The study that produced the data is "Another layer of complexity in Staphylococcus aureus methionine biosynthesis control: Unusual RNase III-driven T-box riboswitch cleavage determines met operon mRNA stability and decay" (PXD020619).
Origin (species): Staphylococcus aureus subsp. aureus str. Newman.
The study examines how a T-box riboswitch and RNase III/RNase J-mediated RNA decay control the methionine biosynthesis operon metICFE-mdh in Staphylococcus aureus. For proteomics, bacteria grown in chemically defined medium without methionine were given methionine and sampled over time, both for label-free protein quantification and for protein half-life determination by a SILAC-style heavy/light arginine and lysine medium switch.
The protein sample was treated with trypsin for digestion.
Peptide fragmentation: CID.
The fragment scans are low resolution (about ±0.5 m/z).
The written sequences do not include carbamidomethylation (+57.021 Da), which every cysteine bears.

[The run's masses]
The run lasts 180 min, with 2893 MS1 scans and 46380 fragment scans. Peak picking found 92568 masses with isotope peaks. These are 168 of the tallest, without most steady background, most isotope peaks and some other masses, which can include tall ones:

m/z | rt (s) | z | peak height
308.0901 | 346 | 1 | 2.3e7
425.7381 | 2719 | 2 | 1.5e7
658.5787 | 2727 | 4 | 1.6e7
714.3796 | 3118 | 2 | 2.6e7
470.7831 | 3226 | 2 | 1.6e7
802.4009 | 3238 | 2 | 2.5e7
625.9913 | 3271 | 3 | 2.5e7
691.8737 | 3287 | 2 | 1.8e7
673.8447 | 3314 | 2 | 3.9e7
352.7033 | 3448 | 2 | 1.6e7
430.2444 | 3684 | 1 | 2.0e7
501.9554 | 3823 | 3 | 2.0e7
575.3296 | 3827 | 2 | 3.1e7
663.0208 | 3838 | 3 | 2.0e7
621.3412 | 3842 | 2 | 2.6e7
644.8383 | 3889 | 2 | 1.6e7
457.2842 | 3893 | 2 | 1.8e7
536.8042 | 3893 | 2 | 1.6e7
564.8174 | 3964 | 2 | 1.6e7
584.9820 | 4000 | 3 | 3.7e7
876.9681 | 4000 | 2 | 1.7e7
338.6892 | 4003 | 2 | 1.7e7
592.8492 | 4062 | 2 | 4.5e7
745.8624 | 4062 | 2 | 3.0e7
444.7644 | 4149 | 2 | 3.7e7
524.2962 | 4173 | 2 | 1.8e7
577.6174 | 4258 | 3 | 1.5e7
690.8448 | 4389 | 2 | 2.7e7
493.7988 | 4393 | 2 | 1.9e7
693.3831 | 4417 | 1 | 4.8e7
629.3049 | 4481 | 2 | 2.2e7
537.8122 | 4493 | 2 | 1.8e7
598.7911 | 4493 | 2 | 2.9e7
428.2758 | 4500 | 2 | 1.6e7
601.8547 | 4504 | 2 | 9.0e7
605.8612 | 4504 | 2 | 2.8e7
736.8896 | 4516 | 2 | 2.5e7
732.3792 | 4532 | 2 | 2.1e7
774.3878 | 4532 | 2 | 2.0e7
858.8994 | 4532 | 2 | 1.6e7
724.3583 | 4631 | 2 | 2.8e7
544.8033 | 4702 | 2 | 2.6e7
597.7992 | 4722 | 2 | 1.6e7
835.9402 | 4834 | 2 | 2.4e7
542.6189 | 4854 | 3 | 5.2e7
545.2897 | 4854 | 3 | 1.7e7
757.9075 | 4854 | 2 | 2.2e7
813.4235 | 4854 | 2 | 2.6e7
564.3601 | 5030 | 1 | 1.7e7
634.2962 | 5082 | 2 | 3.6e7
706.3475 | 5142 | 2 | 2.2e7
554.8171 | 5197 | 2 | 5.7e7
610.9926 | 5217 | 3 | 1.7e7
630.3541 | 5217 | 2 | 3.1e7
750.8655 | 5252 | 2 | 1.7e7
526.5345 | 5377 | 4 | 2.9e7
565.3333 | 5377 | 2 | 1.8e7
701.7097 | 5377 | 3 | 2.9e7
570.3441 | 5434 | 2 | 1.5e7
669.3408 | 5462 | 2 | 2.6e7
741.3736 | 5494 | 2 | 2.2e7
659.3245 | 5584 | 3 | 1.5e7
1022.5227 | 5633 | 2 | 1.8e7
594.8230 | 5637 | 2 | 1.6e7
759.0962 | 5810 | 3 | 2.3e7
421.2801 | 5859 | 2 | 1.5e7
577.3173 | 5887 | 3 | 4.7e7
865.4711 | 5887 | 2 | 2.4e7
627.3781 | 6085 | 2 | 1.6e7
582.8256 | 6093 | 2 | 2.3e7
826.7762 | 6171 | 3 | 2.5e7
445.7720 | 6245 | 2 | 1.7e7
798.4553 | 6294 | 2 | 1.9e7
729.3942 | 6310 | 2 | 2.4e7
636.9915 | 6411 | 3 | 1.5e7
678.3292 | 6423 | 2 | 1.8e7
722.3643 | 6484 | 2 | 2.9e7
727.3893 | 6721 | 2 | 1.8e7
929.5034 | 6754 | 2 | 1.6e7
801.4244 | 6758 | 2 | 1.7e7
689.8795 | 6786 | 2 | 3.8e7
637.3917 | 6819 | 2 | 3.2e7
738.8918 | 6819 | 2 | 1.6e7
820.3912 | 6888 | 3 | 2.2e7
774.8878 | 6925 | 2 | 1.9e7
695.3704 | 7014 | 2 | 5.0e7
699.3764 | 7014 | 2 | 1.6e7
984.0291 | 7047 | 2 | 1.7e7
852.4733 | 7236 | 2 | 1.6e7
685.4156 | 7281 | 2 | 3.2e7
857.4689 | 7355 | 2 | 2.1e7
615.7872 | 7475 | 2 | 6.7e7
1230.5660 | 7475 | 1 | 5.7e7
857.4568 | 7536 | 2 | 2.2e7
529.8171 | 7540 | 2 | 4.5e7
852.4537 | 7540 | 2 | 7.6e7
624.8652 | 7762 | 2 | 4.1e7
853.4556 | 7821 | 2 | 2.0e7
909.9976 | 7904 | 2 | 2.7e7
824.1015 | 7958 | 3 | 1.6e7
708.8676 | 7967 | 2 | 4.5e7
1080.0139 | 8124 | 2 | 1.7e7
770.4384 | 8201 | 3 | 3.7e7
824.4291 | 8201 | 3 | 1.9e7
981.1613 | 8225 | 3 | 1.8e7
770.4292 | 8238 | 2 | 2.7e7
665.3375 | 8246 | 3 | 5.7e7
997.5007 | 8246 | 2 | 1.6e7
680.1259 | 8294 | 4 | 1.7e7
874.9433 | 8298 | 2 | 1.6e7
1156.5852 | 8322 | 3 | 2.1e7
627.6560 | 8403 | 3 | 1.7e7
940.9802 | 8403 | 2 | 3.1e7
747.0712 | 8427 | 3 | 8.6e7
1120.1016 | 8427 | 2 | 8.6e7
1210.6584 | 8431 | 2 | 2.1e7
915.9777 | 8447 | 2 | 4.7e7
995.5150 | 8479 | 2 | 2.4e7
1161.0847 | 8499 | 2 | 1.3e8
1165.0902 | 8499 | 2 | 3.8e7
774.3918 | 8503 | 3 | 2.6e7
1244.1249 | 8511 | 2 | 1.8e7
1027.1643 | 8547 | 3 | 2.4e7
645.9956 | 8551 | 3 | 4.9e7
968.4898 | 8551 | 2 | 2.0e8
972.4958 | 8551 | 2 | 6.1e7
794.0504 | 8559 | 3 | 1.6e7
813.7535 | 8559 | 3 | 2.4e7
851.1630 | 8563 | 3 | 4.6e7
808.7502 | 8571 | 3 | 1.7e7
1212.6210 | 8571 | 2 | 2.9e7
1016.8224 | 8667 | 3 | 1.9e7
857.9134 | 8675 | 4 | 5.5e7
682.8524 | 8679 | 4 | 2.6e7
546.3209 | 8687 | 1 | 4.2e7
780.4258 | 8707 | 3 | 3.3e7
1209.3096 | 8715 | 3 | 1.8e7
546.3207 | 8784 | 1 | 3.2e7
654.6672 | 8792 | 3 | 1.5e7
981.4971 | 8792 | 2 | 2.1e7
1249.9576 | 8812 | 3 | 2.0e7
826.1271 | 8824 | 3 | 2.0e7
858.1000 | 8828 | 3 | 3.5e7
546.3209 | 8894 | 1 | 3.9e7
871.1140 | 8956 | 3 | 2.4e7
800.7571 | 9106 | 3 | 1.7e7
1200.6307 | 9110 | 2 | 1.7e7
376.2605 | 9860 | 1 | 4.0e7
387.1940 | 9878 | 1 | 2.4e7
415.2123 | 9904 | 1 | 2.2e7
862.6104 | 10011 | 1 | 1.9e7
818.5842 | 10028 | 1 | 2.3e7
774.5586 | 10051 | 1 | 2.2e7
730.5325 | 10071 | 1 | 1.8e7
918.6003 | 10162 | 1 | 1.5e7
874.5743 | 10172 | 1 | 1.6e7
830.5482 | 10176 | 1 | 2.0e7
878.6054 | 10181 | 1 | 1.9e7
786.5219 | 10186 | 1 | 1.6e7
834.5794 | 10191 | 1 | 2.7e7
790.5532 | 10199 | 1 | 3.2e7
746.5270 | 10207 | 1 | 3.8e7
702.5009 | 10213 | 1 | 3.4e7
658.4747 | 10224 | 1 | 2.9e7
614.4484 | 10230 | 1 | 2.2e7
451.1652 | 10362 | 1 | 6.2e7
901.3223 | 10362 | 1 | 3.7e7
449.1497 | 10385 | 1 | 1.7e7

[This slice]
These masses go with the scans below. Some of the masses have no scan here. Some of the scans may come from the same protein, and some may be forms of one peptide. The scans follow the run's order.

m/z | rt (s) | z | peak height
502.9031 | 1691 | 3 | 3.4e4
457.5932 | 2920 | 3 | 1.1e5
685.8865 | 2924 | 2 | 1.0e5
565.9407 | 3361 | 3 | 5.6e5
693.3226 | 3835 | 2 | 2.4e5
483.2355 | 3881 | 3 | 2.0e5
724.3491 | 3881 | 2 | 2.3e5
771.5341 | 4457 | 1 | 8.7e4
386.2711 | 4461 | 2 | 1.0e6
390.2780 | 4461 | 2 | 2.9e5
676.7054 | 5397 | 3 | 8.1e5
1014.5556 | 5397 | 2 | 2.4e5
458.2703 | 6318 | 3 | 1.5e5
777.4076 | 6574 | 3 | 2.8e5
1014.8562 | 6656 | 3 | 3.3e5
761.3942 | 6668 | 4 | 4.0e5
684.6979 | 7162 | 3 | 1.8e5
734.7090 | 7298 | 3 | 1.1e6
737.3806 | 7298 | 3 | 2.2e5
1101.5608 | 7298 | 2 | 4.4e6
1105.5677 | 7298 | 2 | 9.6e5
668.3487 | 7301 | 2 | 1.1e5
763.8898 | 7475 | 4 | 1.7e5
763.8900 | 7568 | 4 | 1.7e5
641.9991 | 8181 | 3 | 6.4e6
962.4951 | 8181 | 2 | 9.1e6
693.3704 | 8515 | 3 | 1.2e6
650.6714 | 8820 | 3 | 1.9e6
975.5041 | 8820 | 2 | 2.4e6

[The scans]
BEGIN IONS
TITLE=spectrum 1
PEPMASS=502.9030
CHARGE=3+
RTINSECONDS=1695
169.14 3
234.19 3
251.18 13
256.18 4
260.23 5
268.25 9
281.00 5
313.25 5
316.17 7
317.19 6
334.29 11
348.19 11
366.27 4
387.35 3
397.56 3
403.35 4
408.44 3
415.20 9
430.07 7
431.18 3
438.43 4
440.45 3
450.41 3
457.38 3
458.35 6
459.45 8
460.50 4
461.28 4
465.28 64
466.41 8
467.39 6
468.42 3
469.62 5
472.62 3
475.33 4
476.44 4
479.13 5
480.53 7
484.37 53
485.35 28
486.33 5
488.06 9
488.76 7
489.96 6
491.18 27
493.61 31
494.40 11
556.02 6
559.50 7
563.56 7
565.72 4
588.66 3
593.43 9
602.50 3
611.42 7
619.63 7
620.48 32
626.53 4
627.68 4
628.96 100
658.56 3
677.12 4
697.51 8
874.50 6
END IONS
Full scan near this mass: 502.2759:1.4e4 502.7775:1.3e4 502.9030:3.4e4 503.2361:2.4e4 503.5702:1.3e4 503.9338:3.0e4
What each peak is: {"y11++": 628.96, "y12+++": 465.28, "b11++": 620.48, "b9++": 491.18, "b2": 251.18, "y2": 268.25, "y10++": 593.43, "y12-H2O+++": 459.45, "y7": 874.50}
Suggested sequence: IHASSHGCMEELK[Label:13C(6)15N(2)]
Conf.: almost certain
From: Ribonuclease J 2 (rnj2, Q99UJ7)

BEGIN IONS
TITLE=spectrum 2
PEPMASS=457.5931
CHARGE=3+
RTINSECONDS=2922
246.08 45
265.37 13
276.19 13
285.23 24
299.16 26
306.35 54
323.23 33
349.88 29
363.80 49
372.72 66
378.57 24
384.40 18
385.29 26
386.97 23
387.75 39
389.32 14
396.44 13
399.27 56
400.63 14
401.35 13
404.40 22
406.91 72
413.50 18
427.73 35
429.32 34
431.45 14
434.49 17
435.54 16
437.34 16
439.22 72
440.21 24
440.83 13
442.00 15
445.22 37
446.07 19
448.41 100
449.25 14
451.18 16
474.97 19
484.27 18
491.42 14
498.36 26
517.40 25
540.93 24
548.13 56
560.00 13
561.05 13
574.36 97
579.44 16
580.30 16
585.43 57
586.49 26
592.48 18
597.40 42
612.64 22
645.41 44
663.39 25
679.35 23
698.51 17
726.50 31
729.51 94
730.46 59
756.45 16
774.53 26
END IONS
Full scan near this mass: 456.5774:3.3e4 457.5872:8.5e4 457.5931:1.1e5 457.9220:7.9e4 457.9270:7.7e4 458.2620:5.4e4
What each peak is: {"y5": 574.36, "b7++": 399.27, "b6++": 363.80, "y6": 645.41, "b5": 597.40, "y7++": 387.75, "b8++": 427.73, "y6++": 323.23, "b6": 726.50, "b4": 498.36, "y7": 774.53, "b3": 385.29, "y4": 517.40, "y3": 404.40, "b9++": 484.27, "y8++": 437.34, "b5-H2O": 579.44, "y2": 276.19}
Suggested sequence: VREIVEAGLQEK
Conf.: almost certain
From: Ribonuclease J 2 (rnj2, Q99UJ7)

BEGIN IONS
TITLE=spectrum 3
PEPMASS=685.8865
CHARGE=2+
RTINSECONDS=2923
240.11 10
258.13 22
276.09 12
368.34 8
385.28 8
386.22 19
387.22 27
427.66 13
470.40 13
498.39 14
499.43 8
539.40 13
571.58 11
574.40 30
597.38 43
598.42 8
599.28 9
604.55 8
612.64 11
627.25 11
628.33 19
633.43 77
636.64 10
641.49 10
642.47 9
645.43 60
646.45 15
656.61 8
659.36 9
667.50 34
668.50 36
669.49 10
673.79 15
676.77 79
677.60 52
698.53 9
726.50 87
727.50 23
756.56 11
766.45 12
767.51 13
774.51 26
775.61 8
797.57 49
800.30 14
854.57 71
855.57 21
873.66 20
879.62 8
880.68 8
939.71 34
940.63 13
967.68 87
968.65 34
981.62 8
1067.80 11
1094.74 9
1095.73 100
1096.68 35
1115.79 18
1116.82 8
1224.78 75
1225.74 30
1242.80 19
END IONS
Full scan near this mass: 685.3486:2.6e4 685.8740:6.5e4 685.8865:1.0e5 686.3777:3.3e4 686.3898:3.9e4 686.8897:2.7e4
The same neutral mass as scan 2, in a different charge state and at about the same time. The peaks in common include scan 2's b3, b4, b5, b6, y5, y6 and y7.
What each peak is: {"b10": 1095.73, "b9": 967.68, "b6": 726.50, "prec-H2O++": 676.77, "b11": 1224.78, "b8": 854.57, "y6": 645.43, "b7": 797.57, "b5": 597.38, "b10 isotope": 1096.68, "b9 isotope": 968.65, "b11 isotope": 1225.74, "y5": 574.40, "y7": 774.51, "b6 isotope": 727.50, "y8": 873.66, "y10": 1115.79, "y6 isotope": 646.45, "b4": 498.39, "a4": 470.40, "y11++": 636.64, "a6": 698.53, "b3": 385.28, "y10 isotope": 1116.82, "y7 isotope": 775.61, "b3-NH3": 368.34, "b5 isotope": 598.42}
Suggested sequence: VREIVEAGLQEK
Conf.: almost certain
From: Ribonuclease J 2 (rnj2, Q99UJ7)

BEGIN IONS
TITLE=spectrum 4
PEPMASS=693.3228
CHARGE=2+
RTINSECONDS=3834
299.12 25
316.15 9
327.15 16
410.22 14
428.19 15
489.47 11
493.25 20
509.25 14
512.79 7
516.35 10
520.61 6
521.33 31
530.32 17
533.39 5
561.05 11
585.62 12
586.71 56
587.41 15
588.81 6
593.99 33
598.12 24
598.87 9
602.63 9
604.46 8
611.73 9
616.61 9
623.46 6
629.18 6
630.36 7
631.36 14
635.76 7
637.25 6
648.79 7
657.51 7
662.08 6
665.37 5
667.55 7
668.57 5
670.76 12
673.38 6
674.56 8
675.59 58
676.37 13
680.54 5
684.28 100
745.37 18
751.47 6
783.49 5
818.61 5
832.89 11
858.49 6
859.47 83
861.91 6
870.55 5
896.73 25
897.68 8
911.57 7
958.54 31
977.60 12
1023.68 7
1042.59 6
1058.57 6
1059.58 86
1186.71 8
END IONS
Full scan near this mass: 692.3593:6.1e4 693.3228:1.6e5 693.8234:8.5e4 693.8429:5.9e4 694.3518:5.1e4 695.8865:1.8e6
What each peak is: {"prec-H2O++": 684.28, "y9": 1059.58, "y7": 859.47, "y9-H2O++": 521.33, "y8": 958.54, "a2 or y2-NH3": 299.12, "y6": 745.37, "y9++": 530.32, "b2": 327.15, "b3": 428.19, "y5": 631.36, "b4-H2O": 509.25, "b3-H2O": 410.22, "y4": 516.35, "y2 or y5++": 316.15, "b5-H2O": 623.46}
Suggested sequence: YYTVNNDSIMR[Label:13C(6)15N(4)]
Conf.: almost certain
From: Ribonuclease J 2 (rnj2, Q99UJ7)

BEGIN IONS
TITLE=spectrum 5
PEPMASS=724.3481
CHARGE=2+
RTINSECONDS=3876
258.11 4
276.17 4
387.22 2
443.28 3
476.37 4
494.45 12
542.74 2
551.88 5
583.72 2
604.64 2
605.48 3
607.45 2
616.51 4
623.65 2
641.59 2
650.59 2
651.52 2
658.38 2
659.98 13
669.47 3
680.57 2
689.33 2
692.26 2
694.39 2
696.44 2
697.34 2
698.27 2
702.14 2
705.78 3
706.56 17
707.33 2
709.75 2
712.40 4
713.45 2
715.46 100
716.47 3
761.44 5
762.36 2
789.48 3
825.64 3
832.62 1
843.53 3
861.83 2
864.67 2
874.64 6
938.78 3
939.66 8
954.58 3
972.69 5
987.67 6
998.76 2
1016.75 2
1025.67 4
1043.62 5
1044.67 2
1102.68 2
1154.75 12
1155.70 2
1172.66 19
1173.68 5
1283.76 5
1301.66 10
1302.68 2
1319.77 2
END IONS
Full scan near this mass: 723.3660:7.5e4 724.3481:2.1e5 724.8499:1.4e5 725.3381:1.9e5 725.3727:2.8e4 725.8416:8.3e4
What each peak is: {"prec-H2O++": 715.46, "b10": 1172.66, "y11++": 659.98, "y8++": 494.45, "b10-H2O": 1154.75, "b11": 1301.66, "y8": 987.67, "y7": 874.64, "b10 isotope": 1173.68, "y9++": 551.88, "b11-H2O": 1283.76, "b9": 1043.62, "b8": 972.69, "y6": 761.44, "b9-H2O": 1025.67, "y4": 476.37, "y10++": 616.51, "y2": 276.17, "y5": 605.48, "b7-H2O": 825.64, "b8-H2O": 954.58, "b6-H2O": 669.47, "b4-H2O": 443.28, "b7": 843.53, "b11 isotope": 1302.68, "y9": 1102.68, "b9 isotope": 1044.67, "y3-H2O": 387.22, "y6 isotope": 762.36}
Suggested sequence: ESEDLLREAEEK
Conf.: almost certain
From: Ribonuclease J 2 (rnj2, Q99UJ7)

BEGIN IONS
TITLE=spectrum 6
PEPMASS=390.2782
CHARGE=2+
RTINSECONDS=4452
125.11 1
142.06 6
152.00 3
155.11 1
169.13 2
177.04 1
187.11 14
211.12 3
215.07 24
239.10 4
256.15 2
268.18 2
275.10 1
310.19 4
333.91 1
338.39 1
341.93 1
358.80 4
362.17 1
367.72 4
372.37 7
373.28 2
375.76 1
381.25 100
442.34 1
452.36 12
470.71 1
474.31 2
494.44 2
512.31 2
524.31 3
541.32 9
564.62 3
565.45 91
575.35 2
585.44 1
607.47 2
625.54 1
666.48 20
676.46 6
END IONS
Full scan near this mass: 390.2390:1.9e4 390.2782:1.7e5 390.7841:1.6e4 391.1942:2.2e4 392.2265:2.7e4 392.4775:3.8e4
What each peak is: {"y5": 565.45, "b2": 215.07, "y6": 666.48, "a2": 187.11, "y4": 452.36, "b3-H2O": 310.19, "b5-H2O": 494.44}
Suggested sequence: LTIALIK[Label:13C(6)15N(2)]
Conf.: almost certain
From: Ribonuclease J 2 (rnj2, Q99UJ7)

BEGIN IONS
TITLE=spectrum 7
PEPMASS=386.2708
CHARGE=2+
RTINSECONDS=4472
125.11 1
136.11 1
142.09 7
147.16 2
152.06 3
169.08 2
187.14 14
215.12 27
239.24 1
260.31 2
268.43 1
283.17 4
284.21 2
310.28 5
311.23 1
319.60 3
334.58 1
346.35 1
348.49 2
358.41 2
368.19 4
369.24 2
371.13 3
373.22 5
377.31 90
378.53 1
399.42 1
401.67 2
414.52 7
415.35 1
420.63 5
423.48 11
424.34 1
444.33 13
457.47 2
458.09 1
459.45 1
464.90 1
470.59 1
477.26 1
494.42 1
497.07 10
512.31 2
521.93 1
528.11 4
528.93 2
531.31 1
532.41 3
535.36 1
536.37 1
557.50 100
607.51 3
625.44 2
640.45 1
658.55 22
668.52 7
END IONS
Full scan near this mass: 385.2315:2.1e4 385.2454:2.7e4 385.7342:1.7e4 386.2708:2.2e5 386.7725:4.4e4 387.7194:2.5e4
Against scan 6, this peptide measures about 8.01 Da lighter. Recurring here: that scan's b2. Shifted by that mass: scan 6's y4 to 444.33, y5 to 557.50, y6 to 658.55.
What each peak is: {"y5": 557.50, "prec-H2O++": 377.31, "b2": 215.12, "y6": 658.55, "a2": 187.14, "y4": 444.33, "b3-H2O": 310.28, "y3": 373.22, "b6-H2O": 607.51, "y1": 147.16, "b6": 625.44}
Suggested sequence: LTIALIK
Conf.: almost certain
From: Ribonuclease J 2 (rnj2, Q99UJ7)

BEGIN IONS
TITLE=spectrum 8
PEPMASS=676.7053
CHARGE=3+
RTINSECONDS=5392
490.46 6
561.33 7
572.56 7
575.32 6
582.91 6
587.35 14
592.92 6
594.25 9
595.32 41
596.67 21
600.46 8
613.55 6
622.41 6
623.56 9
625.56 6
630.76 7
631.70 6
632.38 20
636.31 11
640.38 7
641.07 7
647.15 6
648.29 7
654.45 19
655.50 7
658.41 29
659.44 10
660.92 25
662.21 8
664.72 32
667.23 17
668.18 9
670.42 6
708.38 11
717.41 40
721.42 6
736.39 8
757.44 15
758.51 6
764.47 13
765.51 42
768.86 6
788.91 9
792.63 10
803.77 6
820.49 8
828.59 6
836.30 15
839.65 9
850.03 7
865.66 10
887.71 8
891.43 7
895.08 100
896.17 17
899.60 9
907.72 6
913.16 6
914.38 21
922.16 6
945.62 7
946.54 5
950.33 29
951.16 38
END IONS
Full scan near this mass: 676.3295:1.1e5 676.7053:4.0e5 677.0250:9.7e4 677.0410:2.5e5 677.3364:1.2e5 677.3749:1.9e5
What each peak is: {"y7": 765.51, "y5": 595.32, "b14++": 717.41, "b13++": 660.92, "b11++": 596.67, "b12++": 632.38, "y8": 836.30, "y6": 708.38, "y17++": 899.60, "b12-H2O++": 623.56, "y14++": 736.39, "b6": 670.42, "y12++": 622.41}
Suggested sequence: MVNVILDK[Label:13C(6)15N(2)]EAAAGLPEDVK[Label:13C(6)15N(2)]
Conf.: almost certain
From: Uncharacterized protein (NWMN_1746, A0A0H3KHB9)

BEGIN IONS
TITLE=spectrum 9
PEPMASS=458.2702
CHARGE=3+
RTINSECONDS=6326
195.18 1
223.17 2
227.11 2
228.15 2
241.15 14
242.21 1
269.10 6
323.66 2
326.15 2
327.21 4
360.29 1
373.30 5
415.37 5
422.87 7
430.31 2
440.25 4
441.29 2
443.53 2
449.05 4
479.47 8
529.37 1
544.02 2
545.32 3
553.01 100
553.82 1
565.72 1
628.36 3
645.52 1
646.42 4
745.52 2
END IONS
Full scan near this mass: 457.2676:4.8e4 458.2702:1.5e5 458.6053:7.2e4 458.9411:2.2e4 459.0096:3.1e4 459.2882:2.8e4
What each peak is: {"y10++": 553.01, "a2": 241.15, "y9++": 479.47, "y8++": 422.87, "b2": 269.10, "y7++": 373.30, "y6": 646.42, "y5": 545.32, "b5": 628.36, "y10-H2O++": 544.02}
Suggested sequence: [Delta:H(2)C(2)]-EIFLVVTGANKR
Conf.: about even
Alternative assignments: [Delta:H(2)C(2)]-EIFIVVTGANKR (about even)
From: Uncharacterized protein (NWMN_1746, A0A0H3KHB9)

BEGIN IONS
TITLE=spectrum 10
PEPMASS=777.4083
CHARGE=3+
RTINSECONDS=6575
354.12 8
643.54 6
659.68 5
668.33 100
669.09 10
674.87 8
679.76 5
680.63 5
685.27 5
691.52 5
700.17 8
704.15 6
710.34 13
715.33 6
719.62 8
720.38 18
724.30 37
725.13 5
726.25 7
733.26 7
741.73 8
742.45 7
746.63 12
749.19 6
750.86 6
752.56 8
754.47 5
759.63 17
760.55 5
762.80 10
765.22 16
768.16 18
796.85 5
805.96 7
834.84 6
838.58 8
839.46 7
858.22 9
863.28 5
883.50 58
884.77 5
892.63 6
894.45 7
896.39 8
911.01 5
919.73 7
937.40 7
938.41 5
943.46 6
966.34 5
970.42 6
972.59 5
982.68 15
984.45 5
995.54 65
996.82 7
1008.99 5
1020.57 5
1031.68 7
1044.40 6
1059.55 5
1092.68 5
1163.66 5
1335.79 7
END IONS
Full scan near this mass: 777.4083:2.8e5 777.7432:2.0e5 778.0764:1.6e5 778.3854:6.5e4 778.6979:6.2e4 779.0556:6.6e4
What each peak is: {"y12++": 668.33, "b9": 995.54, "y7": 883.50, "b14++": 724.30, "y6": 720.38, "y8": 982.68, "y14++": 746.63, "b13++": 674.87, "y16++": 838.58, "b8": 896.39, "b15++": 805.96, "y12": 1335.79, "b11": 1163.66, "b17++": 911.01}
Suggested sequence: KSYFEALGVPAGQVYPIAYEK
Conf.: almost certain
From: Uncharacterized protein (NWMN_1746, A0A0H3KHB9)

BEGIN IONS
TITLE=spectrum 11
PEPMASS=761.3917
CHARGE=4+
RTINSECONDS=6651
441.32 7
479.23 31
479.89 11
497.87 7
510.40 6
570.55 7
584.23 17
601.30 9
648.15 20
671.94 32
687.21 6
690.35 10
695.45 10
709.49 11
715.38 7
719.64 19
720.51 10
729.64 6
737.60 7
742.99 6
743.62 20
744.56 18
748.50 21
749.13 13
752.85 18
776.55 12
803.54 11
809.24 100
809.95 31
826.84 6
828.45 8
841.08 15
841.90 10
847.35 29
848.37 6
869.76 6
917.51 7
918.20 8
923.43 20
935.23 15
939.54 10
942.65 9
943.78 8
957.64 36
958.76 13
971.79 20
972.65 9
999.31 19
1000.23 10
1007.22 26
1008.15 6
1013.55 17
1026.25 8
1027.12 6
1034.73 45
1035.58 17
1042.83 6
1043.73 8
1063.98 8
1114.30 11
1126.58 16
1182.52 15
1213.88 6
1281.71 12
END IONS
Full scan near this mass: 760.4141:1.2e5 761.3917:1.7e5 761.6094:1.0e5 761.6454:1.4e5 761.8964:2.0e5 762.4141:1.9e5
What each peak is: {"y22+++": 809.24, "b19-H2O++": 1034.73, "y8": 957.64, "y18+++": 671.94, "y8++": 479.23, "y23+++": 847.35, "y18++": 1007.22, "y17++": 971.79, "y25+++": 923.43, "y17+++ or y5": 648.15, "b9-NH3": 1013.55, "y8 isotope": 958.76, "y19+++": 709.49, "y20++": 1114.30, "y8-H2O": 939.54, "b5-NH3": 601.30, "y19++": 1063.98, "b19++": 1043.73, "b6": 715.38, "b8": 917.51, "y15++": 869.76}
Suggested sequence: QFNNNPTTIAGFHLDTDQAPVLDELK[Label:13C(6)15N(2)]K[Label:13C(6)15N(2)]
Conf.: almost certain
From: Uncharacterized protein (NWMN_1746, A0A0H3KHB9)

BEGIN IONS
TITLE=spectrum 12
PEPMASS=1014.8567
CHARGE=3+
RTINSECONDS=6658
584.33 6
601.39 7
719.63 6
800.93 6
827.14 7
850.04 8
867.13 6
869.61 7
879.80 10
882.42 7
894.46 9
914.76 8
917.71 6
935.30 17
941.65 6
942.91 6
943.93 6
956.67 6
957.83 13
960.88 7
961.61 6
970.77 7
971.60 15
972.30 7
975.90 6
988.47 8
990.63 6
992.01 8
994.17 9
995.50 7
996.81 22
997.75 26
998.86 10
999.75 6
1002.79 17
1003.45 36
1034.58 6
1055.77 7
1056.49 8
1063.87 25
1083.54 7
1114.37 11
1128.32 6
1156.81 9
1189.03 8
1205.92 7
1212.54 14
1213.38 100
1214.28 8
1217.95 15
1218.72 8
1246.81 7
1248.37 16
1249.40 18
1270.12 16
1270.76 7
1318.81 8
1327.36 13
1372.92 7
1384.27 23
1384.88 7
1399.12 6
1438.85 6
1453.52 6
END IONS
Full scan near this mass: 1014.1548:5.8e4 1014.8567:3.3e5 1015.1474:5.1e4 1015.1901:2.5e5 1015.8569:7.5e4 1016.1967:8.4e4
Same neutral mass as scan 11, in a different charge state and at about the same time. Shared peaks include that scan's y15++, y17++, y19++ and y20++.
What each peak is: {"y22++": 1213.38, "y19++": 1063.87, "y25++": 1384.27, "y23++": 1270.12, "y17++": 971.60, "y24++": 1327.36, "y20++": 1114.37, "y10": 1156.81, "b22-H2O++": 1189.03, "y15++": 869.61, "y12": 1372.92, "y14++": 800.93, "b17++": 943.93, "y16++": 942.91}
Suggested sequence: QFNNNPTTIAGFHLDTDQAPVLDELK[Label:13C(6)15N(2)]K[Label:13C(6)15N(2)]
Conf.: almost certain
From: Uncharacterized protein (NWMN_1746, A0A0H3KHB9)

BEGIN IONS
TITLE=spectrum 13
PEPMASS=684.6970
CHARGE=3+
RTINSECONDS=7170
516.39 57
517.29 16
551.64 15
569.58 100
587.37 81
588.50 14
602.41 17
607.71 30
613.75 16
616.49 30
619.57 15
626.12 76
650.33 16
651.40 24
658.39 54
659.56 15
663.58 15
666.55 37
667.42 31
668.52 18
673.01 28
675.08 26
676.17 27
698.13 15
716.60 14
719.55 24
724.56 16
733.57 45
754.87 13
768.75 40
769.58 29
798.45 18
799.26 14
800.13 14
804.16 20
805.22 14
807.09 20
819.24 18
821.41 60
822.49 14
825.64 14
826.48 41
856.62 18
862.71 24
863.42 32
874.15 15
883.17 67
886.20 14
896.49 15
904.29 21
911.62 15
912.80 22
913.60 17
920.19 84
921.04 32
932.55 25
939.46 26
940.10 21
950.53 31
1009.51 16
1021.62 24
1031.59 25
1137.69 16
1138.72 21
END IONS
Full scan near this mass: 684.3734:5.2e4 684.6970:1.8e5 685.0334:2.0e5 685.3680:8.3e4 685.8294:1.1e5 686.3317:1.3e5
What each peak is: {"y5": 587.37, "b16++": 883.17, "y7": 821.41, "y4": 516.39, "y6": 658.39, "b13++": 733.57, "b15++": 826.48, "b14++": 768.75, "y8": 950.53, "b11++": 616.49, "b17++": 939.46, "b8": 932.55, "b9": 1031.59, "y9": 1021.62, "y4 isotope": 517.29, "y6 isotope": 659.56, "b12++": 698.13, "y7 isotope": 822.49, "y5 isotope": 588.50}
Suggested sequence: KVFDNSQLVAEYAADIIR
Conf.: almost certain
From: Uncharacterized protein (NWMN_1746, A0A0H3KHB9)

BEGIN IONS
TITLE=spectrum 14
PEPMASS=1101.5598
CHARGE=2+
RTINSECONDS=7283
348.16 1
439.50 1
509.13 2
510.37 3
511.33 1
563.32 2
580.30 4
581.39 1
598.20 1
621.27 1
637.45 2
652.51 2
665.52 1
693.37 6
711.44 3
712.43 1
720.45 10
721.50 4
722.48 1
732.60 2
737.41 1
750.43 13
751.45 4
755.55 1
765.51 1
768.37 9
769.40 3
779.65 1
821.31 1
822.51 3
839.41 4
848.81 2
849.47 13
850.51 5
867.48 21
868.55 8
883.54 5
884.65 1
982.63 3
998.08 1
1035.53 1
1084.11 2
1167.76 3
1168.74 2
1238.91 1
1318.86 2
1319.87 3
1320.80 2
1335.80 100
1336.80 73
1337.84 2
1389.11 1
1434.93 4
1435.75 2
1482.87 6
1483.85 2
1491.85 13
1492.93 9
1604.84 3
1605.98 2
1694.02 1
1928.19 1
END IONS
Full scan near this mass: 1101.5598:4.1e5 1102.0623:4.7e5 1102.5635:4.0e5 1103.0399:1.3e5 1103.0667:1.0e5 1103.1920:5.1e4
Compared with scan 10, the neutral mass is about 128.10 Da lighter. Shared peaks include that scan's y6, y7, y8 and y12. Shifted by that mass: scan 10's b8 to 768.37 (b7 here), b9 to 867.48 (b8 here).
What each peak is: {"y12": 1335.80, "y12 isotope": 1336.80, "b8": 867.48, "b8-H2O": 849.47, "b7-H2O": 750.43, "y14": 1491.85, "y6": 720.45, "y14 isotope": 1492.93, "b7": 768.37, "b8 isotope": 868.55, "b6-H2O": 693.37, "b14": 1482.87, "y7": 883.54, "b5-H2O": 580.30, "a8": 839.41, "y13": 1434.93, "y6 isotope": 721.50, "b6": 711.44, "y8": 982.63, "y10": 1167.76, "b7 isotope": 769.40, "y4": 510.37, "y15": 1604.84, "b13": 1319.87, "y15 isotope": 1605.98, "y13 isotope": 1435.75, "y10 isotope": 1168.74, "b13 isotope": 1320.80, "b14 isotope": 1483.85, "b5-H2O isotope": 581.39, "y7 isotope": 884.65, "b6 isotope": 712.43}
Suggested sequence: SYFEALGVPAGQVYPIAYEK
Conf.: almost certain
From: Uncharacterized protein (NWMN_1746, A0A0H3KHB9)

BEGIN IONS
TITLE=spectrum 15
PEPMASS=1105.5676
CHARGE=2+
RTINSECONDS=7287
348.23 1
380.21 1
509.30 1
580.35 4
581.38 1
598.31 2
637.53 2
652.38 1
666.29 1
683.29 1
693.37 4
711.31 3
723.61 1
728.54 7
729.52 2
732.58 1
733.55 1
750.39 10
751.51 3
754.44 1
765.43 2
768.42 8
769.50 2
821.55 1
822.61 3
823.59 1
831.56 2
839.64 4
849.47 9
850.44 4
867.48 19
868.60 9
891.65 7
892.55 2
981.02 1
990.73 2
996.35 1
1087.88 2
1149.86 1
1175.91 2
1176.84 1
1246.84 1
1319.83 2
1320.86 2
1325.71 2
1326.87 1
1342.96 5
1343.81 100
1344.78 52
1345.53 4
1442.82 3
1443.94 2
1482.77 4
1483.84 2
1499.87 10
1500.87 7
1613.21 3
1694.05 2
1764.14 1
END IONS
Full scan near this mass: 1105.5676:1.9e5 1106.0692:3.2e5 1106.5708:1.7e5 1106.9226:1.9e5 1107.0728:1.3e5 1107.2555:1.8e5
Relative to scan 14, the neutral mass is about 8.02 Da heavier. The peaks in common include scan 14's b6, b7, b8 and b14. Moved by the same mass: scan 14's y6 to 728.54, y7 to 891.65, y12 to 1343.81, y13 to 1442.82, y14 to 1499.87.
What each peak is: {"y12": 1343.81, "y12 isotope": 1344.78, "b8": 867.48, "b7-H2O": 750.39, "y14": 1499.87, "b8-H2O": 849.47, "b8 isotope": 868.60, "b7": 768.42, "y14 isotope": 1500.87, "y6": 728.54, "y7": 891.65, "b14": 1482.77, "b5-H2O": 580.35, "b6-H2O": 693.37, "b6": 711.31, "y13": 1442.82, "b7-H2O isotope": 751.51, "b5": 598.31, "b14 isotope": 1483.84, "y13 isotope": 1443.94, "y6 isotope": 729.52, "y7 isotope": 892.55, "b7 isotope": 769.50, "b5-H2O isotope": 581.38, "b4-H2O": 509.30}
Suggested sequence: SYFEALGVPAGQVYPIAYEK[Label:13C(6)15N(2)]
Conf.: almost certain
From: Uncharacterized protein (NWMN_1746, A0A0H3KHB9)

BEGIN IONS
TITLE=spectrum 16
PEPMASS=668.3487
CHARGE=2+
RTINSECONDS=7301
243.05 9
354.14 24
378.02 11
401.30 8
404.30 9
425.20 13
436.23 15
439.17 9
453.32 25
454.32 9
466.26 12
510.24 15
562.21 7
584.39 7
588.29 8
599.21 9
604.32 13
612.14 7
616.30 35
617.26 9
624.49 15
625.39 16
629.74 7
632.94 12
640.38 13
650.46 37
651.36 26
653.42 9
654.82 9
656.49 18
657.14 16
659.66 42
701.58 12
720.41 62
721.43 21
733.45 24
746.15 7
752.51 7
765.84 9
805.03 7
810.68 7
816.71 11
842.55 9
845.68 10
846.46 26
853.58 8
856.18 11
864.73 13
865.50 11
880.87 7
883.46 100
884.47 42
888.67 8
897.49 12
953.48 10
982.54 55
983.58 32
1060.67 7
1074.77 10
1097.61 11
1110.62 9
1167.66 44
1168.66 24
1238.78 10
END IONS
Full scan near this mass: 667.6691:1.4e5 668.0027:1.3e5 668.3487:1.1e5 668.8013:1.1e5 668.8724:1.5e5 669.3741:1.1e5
Compared with scan 14, the neutral mass is about 866.42 Da lighter. Shared peaks include scan 14's y4, y6, y7, y8 and y10. Shifted by that mass: that scan's b13 to 453.32 (b5 here), b14 to 616.30 (b6 here).
What each peak is: {"y7": 883.46, "y6": 720.41, "y8": 982.54, "y10": 1167.66, "y7 isotope": 884.47, "prec-H2O++": 659.66, "b6": 616.30, "y8 isotope": 983.58, "b5": 453.32, "y10 isotope": 1168.66, "b4": 354.14, "y6 isotope": 721.43, "y4": 510.24, "b5-NH3": 436.23, "a5": 425.20, "b9": 897.49, "y11": 1238.78, "b6 isotope": 617.26, "b6-NH3": 599.21, "y3": 439.17, "b5 isotope": 454.32, "y9": 1110.62, "a6": 588.29, "y10++": 584.39, "b10": 1060.67}
Suggested sequence: PAGQVYPIAYEK
Conf.: almost certain
From: Uncharacterized protein (NWMN_1746, A0A0H3KHB9)

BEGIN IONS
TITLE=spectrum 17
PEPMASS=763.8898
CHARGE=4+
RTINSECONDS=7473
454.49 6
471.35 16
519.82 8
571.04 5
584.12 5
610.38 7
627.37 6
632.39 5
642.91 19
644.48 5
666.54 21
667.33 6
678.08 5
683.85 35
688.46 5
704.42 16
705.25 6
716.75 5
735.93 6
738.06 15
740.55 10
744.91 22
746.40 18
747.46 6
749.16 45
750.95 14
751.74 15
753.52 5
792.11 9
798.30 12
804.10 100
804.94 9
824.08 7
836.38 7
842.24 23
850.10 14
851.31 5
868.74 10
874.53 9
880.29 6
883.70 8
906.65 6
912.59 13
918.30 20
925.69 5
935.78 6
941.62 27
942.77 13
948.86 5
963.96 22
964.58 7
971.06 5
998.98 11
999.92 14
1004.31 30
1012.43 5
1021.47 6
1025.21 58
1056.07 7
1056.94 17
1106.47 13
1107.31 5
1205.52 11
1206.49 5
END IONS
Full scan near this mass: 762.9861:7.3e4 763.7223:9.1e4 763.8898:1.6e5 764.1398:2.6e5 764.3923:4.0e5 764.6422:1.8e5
What each peak is: {"y22+++": 804.10, "y8": 941.62, "b7 or y23+++": 842.24, "y18+++ or b12++": 666.54, "y17+++": 642.91, "b19++": 1056.94, "y19+++": 704.42, "y8++": 471.35, "y20+++": 738.06, "y8 isotope": 942.77, "y20++": 1106.47, "y22++": 1205.52, "y18++": 998.98, "b5-NH3": 627.37, "b5": 644.48, "y5": 632.39}
Suggested sequence: [Delta:H(2)C(2)]-QFNNNPTTIAGFHLDTDQAPVLDELKK
Conf.: less likely
From: Uncharacterized protein (NWMN_1746, A0A0H3KHB9), if the peptide is right

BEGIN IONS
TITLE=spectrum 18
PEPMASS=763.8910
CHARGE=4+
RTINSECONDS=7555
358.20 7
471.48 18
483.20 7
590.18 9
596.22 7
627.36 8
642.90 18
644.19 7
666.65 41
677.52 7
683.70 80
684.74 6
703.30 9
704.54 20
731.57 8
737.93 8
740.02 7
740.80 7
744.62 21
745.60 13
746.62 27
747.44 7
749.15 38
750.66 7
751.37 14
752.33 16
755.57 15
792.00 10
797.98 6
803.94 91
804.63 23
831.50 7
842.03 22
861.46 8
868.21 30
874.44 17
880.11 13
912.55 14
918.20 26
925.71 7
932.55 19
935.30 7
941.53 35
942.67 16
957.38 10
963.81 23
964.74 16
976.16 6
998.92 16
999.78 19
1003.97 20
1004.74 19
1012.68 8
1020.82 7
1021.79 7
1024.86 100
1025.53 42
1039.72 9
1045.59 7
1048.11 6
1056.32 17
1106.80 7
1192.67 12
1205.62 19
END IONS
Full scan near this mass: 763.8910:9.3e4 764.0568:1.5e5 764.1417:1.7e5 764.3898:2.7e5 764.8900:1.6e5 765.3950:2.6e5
What each peak is: {"y22+++": 803.94, "y18+++ or b12++": 666.65, "y8": 941.53, "y23+++ or b7": 842.03, "y22++": 1205.62, "y17+++": 642.90, "b9 or b19++": 1056.32, "y18++": 998.92, "y8 isotope": 942.67, "b17++": 957.38, "y15++": 861.46, "b5": 644.19, "b18++": 1020.82}
Suggested sequence: [Delta:H(2)C(2)]-QFNNNPTTIAGFHLDTDQAPVLDELKK
Conf.: more likely than not
From: Uncharacterized protein (NWMN_1746, A0A0H3KHB9), if the peptide is right

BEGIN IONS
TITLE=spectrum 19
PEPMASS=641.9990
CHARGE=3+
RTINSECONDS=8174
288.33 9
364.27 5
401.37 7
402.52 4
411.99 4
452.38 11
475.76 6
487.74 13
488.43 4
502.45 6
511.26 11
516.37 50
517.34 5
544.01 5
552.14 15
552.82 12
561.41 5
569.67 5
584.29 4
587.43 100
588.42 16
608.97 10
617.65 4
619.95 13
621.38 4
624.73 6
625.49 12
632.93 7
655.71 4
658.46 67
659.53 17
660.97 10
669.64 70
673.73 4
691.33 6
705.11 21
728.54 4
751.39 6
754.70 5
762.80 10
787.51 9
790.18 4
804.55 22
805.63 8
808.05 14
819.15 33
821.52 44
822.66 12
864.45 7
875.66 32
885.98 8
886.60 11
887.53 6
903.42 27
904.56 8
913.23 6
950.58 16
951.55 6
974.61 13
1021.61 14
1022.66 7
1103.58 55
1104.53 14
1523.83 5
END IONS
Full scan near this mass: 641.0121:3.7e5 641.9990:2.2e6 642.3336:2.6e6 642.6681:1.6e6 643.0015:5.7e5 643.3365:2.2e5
Compared with scan 13, the neutral mass is about 128.09 Da lighter. Shared peaks include scan 13's y4, y5, y6, y7, y8 and y9. Shifted by that mass, divided by the ion's charge: that scan's b8 to 804.55 (b7 here), b9 to 903.42 (b8 here), b13++ to 669.64 (b12++ here), b14++ to 705.11 (b13++ here), b15++ to 762.80 (b14++ here).
What each peak is: {"y5": 587.43, "b12++": 669.64, "y6": 658.46, "b10": 1103.58, "y4": 516.37, "y7": 821.52, "b15++": 819.15, "b16++": 875.66, "b8": 903.42, "b7": 804.55, "b13++": 705.11, "y6 isotope": 659.53, "y8": 950.58, "y5 isotope": 588.42, "b10++ or y10-H2O++": 552.14, "b10 isotope": 1104.53, "y9": 1021.61, "b9": 974.61, "b9++": 487.74, "y7 isotope": 822.66, "y9++": 511.26, "b8++": 452.38, "b14++": 762.80, "y2": 288.33, "b7-NH3": 787.51, "b7 isotope": 805.63, "b8 isotope": 904.56, "y3": 401.37, "y9 isotope": 1022.66, "b6": 691.33, "y16++": 913.23, "y9-H2O++": 502.45, "y8 isotope": 951.55, "y8++": 475.76, "y4 isotope": 517.34, "b14": 1523.83, "y11++": 617.65}
Suggested sequence: VFDNSQLVAEYAADIIR
Conf.: almost certain
From: Uncharacterized protein (NWMN_1746, A0A0H3KHB9)

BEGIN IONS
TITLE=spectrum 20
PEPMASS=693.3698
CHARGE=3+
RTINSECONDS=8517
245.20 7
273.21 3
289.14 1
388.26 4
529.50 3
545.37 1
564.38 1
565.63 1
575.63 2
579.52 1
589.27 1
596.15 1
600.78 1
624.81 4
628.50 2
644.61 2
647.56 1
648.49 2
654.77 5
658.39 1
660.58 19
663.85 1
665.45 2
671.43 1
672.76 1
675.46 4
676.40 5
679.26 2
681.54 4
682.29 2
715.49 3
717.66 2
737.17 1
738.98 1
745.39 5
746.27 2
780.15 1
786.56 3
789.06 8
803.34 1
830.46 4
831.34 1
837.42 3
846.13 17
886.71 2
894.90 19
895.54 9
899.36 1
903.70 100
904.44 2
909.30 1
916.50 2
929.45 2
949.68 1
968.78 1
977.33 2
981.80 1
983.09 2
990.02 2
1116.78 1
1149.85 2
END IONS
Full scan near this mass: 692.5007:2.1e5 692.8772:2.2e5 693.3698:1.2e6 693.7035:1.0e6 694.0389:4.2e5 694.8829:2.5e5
What each peak is: {"y16++": 903.70, "y16-H2O++ or y16-NH3++": 894.90, "y15++": 846.13, "y14++": 789.06, "a2": 245.20, "y13++": 745.39, "y11++": 624.81, "y12++": 681.54, "b7": 830.46, "b3": 388.26, "b2": 273.21, "y6": 715.49, "y7": 786.56, "y4": 529.50, "y17++": 977.33, "y5": 644.61, "b7 isotope": 831.34}
Suggested sequence: [Delta:H(2)C(2)]-VFDNSQLVAEYAADIIRK
Conf.: more likely than not
From: Uncharacterized protein (NWMN_1746, A0A0H3KHB9), if the peptide is right

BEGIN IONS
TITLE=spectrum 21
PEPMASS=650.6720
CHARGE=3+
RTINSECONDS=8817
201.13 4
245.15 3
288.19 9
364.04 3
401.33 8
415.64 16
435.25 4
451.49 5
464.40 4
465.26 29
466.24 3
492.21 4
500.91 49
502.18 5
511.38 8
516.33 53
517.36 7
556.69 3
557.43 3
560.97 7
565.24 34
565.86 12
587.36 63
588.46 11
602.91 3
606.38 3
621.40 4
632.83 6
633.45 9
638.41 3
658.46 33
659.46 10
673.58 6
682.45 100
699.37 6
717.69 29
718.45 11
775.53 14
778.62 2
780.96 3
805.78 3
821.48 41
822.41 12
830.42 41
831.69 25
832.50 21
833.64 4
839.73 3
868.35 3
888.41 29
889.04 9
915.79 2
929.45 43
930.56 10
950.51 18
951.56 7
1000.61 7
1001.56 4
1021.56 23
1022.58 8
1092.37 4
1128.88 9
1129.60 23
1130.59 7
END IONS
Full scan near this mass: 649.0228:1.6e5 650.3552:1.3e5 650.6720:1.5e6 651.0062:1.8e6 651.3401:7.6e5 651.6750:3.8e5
Compared with scan 19, this peptide measures about 26.02 Da heavier. Shared peaks include scan 19's y3, y4, y5, y6, y7, y8, y9 and y9++. Moved by the same mass, divided by the ion's charge: that scan's b7 to 830.42, b8 to 929.45, b8++ to 465.26, b9 to 1000.61, b9++ to 500.91.
What each peak is: {"b12++": 682.45, "y5": 587.36, "y4": 516.33, "b9++": 500.91, "b8": 929.45, "b7": 830.42, "y7": 821.48, "b10++": 565.24, "y6": 658.46, "b13++": 717.69, "b8++": 465.26, "b16++": 888.41, "y9": 1021.56, "b10": 1129.60, "y8": 950.51, "b14++": 775.53, "y7 isotope": 822.41, "y5 isotope": 588.46, "b8 isotope": 930.56, "y6 isotope": 659.46, "y2": 288.19, "y3": 401.33, "y9++": 511.38, "y9 isotope": 1022.58, "y4 isotope": 517.36, "y10++": 560.97, "b9": 1000.61, "y8 isotope": 951.56, "b10 isotope": 1130.59, "b6-H2O": 699.37, "b4": 502.18, "b9 isotope": 1001.56, "y3++": 201.13, "a2": 245.15}
Suggested sequence: [Delta:H(2)C(2)]-VFDNSQLVAEYAADIIR
Conf.: highly likely
From: Uncharacterized protein (NWMN_1746, A0A0H3KHB9)

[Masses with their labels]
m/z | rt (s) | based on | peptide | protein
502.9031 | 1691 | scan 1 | IHASSHGCMEELK[Label:13C(6)15N(2)] | rnj2
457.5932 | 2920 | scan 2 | VREIVEAGLQEK | rnj2
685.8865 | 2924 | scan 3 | VREIVEAGLQEK | rnj2
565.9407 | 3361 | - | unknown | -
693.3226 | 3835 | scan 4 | YYTVNNDSIMR[Label:13C(6)15N(4)] | rnj2
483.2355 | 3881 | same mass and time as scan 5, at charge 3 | ESEDLLREAEEK | rnj2
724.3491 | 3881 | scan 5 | ESEDLLREAEEK | rnj2
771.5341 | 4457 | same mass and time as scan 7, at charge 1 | LTIALIK | rnj2
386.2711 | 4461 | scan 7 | LTIALIK | rnj2
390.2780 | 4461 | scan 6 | LTIALIK[Label:13C(6)15N(2)] | rnj2
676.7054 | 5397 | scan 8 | MVNVILDK[Label:13C(6)15N(2)]EAAAGLPEDVK[Label:13C(6)15N(2)] | Uncharacterized protein (A0A0H3KHB9)
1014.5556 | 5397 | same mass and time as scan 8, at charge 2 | MVNVILDK[Label:13C(6)15N(2)]EAAAGLPEDVK[Label:13C(6)15N(2)] | Uncharacterized protein (A0A0H3KHB9)
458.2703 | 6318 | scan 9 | [Delta:H(2)C(2)]-EIFLVVTGANKR (I or L uncertain) | Uncharacterized protein (A0A0H3KHB9)
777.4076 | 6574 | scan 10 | KSYFEALGVPAGQVYPIAYEK | Uncharacterized protein (A0A0H3KHB9)
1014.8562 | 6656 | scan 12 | QFNNNPTTIAGFHLDTDQAPVLDELK[Label:13C(6)15N(2)]K[Label:13C(6)15N(2)] | Uncharacterized protein (A0A0H3KHB9)
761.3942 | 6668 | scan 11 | QFNNNPTTIAGFHLDTDQAPVLDELK[Label:13C(6)15N(2)]K[Label:13C(6)15N(2)] | Uncharacterized protein (A0A0H3KHB9)
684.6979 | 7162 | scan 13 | KVFDNSQLVAEYAADIIR | Uncharacterized protein (A0A0H3KHB9)
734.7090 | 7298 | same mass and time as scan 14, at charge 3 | SYFEALGVPAGQVYPIAYEK | Uncharacterized protein (A0A0H3KHB9)
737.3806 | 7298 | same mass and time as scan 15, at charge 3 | SYFEALGVPAGQVYPIAYEK[Label:13C(6)15N(2)] | Uncharacterized protein (A0A0H3KHB9)
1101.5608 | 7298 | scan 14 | SYFEALGVPAGQVYPIAYEK | Uncharacterized protein (A0A0H3KHB9)
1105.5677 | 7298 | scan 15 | SYFEALGVPAGQVYPIAYEK[Label:13C(6)15N(2)] | Uncharacterized protein (A0A0H3KHB9)
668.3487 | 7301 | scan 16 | PAGQVYPIAYEK | Uncharacterized protein (A0A0H3KHB9)
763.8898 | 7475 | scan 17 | [Delta:H(2)C(2)]-QFNNNPTTIAGFHLDTDQAPVLDELKK (only a guess) | Uncharacterized protein (A0A0H3KHB9), if the peptide is right
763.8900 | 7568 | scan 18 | [Delta:H(2)C(2)]-QFNNNPTTIAGFHLDTDQAPVLDELKK (uncertain) | Uncharacterized protein (A0A0H3KHB9), if the peptide is right
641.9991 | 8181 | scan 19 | VFDNSQLVAEYAADIIR | Uncharacterized protein (A0A0H3KHB9)
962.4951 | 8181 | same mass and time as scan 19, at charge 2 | VFDNSQLVAEYAADIIR | Uncharacterized protein (A0A0H3KHB9)
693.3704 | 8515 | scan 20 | [Delta:H(2)C(2)]-VFDNSQLVAEYAADIIRK (uncertain) | Uncharacterized protein (A0A0H3KHB9), if the peptide is right
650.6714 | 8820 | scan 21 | [Delta:H(2)C(2)]-VFDNSQLVAEYAADIIR | Uncharacterized protein (A0A0H3KHB9)
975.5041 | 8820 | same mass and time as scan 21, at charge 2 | [Delta:H(2)C(2)]-VFDNSQLVAEYAADIIR | Uncharacterized protein (A0A0H3KHB9)

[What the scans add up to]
- Scans 1, 2, 3, 4, 5, 6 and 7: 5 peptides of Ribonuclease J 2 (rnj2, Q99UJ7). These scans cover residues 101-107, 121-131, 365-377 and 498-521 of its 557 residues.
- Scans 8, 9, 10, 11, 12, 13, 14, 15, 16, 19 and 21: 8 peptides of Uncharacterized protein (NWMN_1746, A0A0H3KHB9). These scans cover residues 6-23, 25-51, 72-92, 137-148 and 173-191 of its 199 residues. Scans 17, 18 and 20 may belong here too.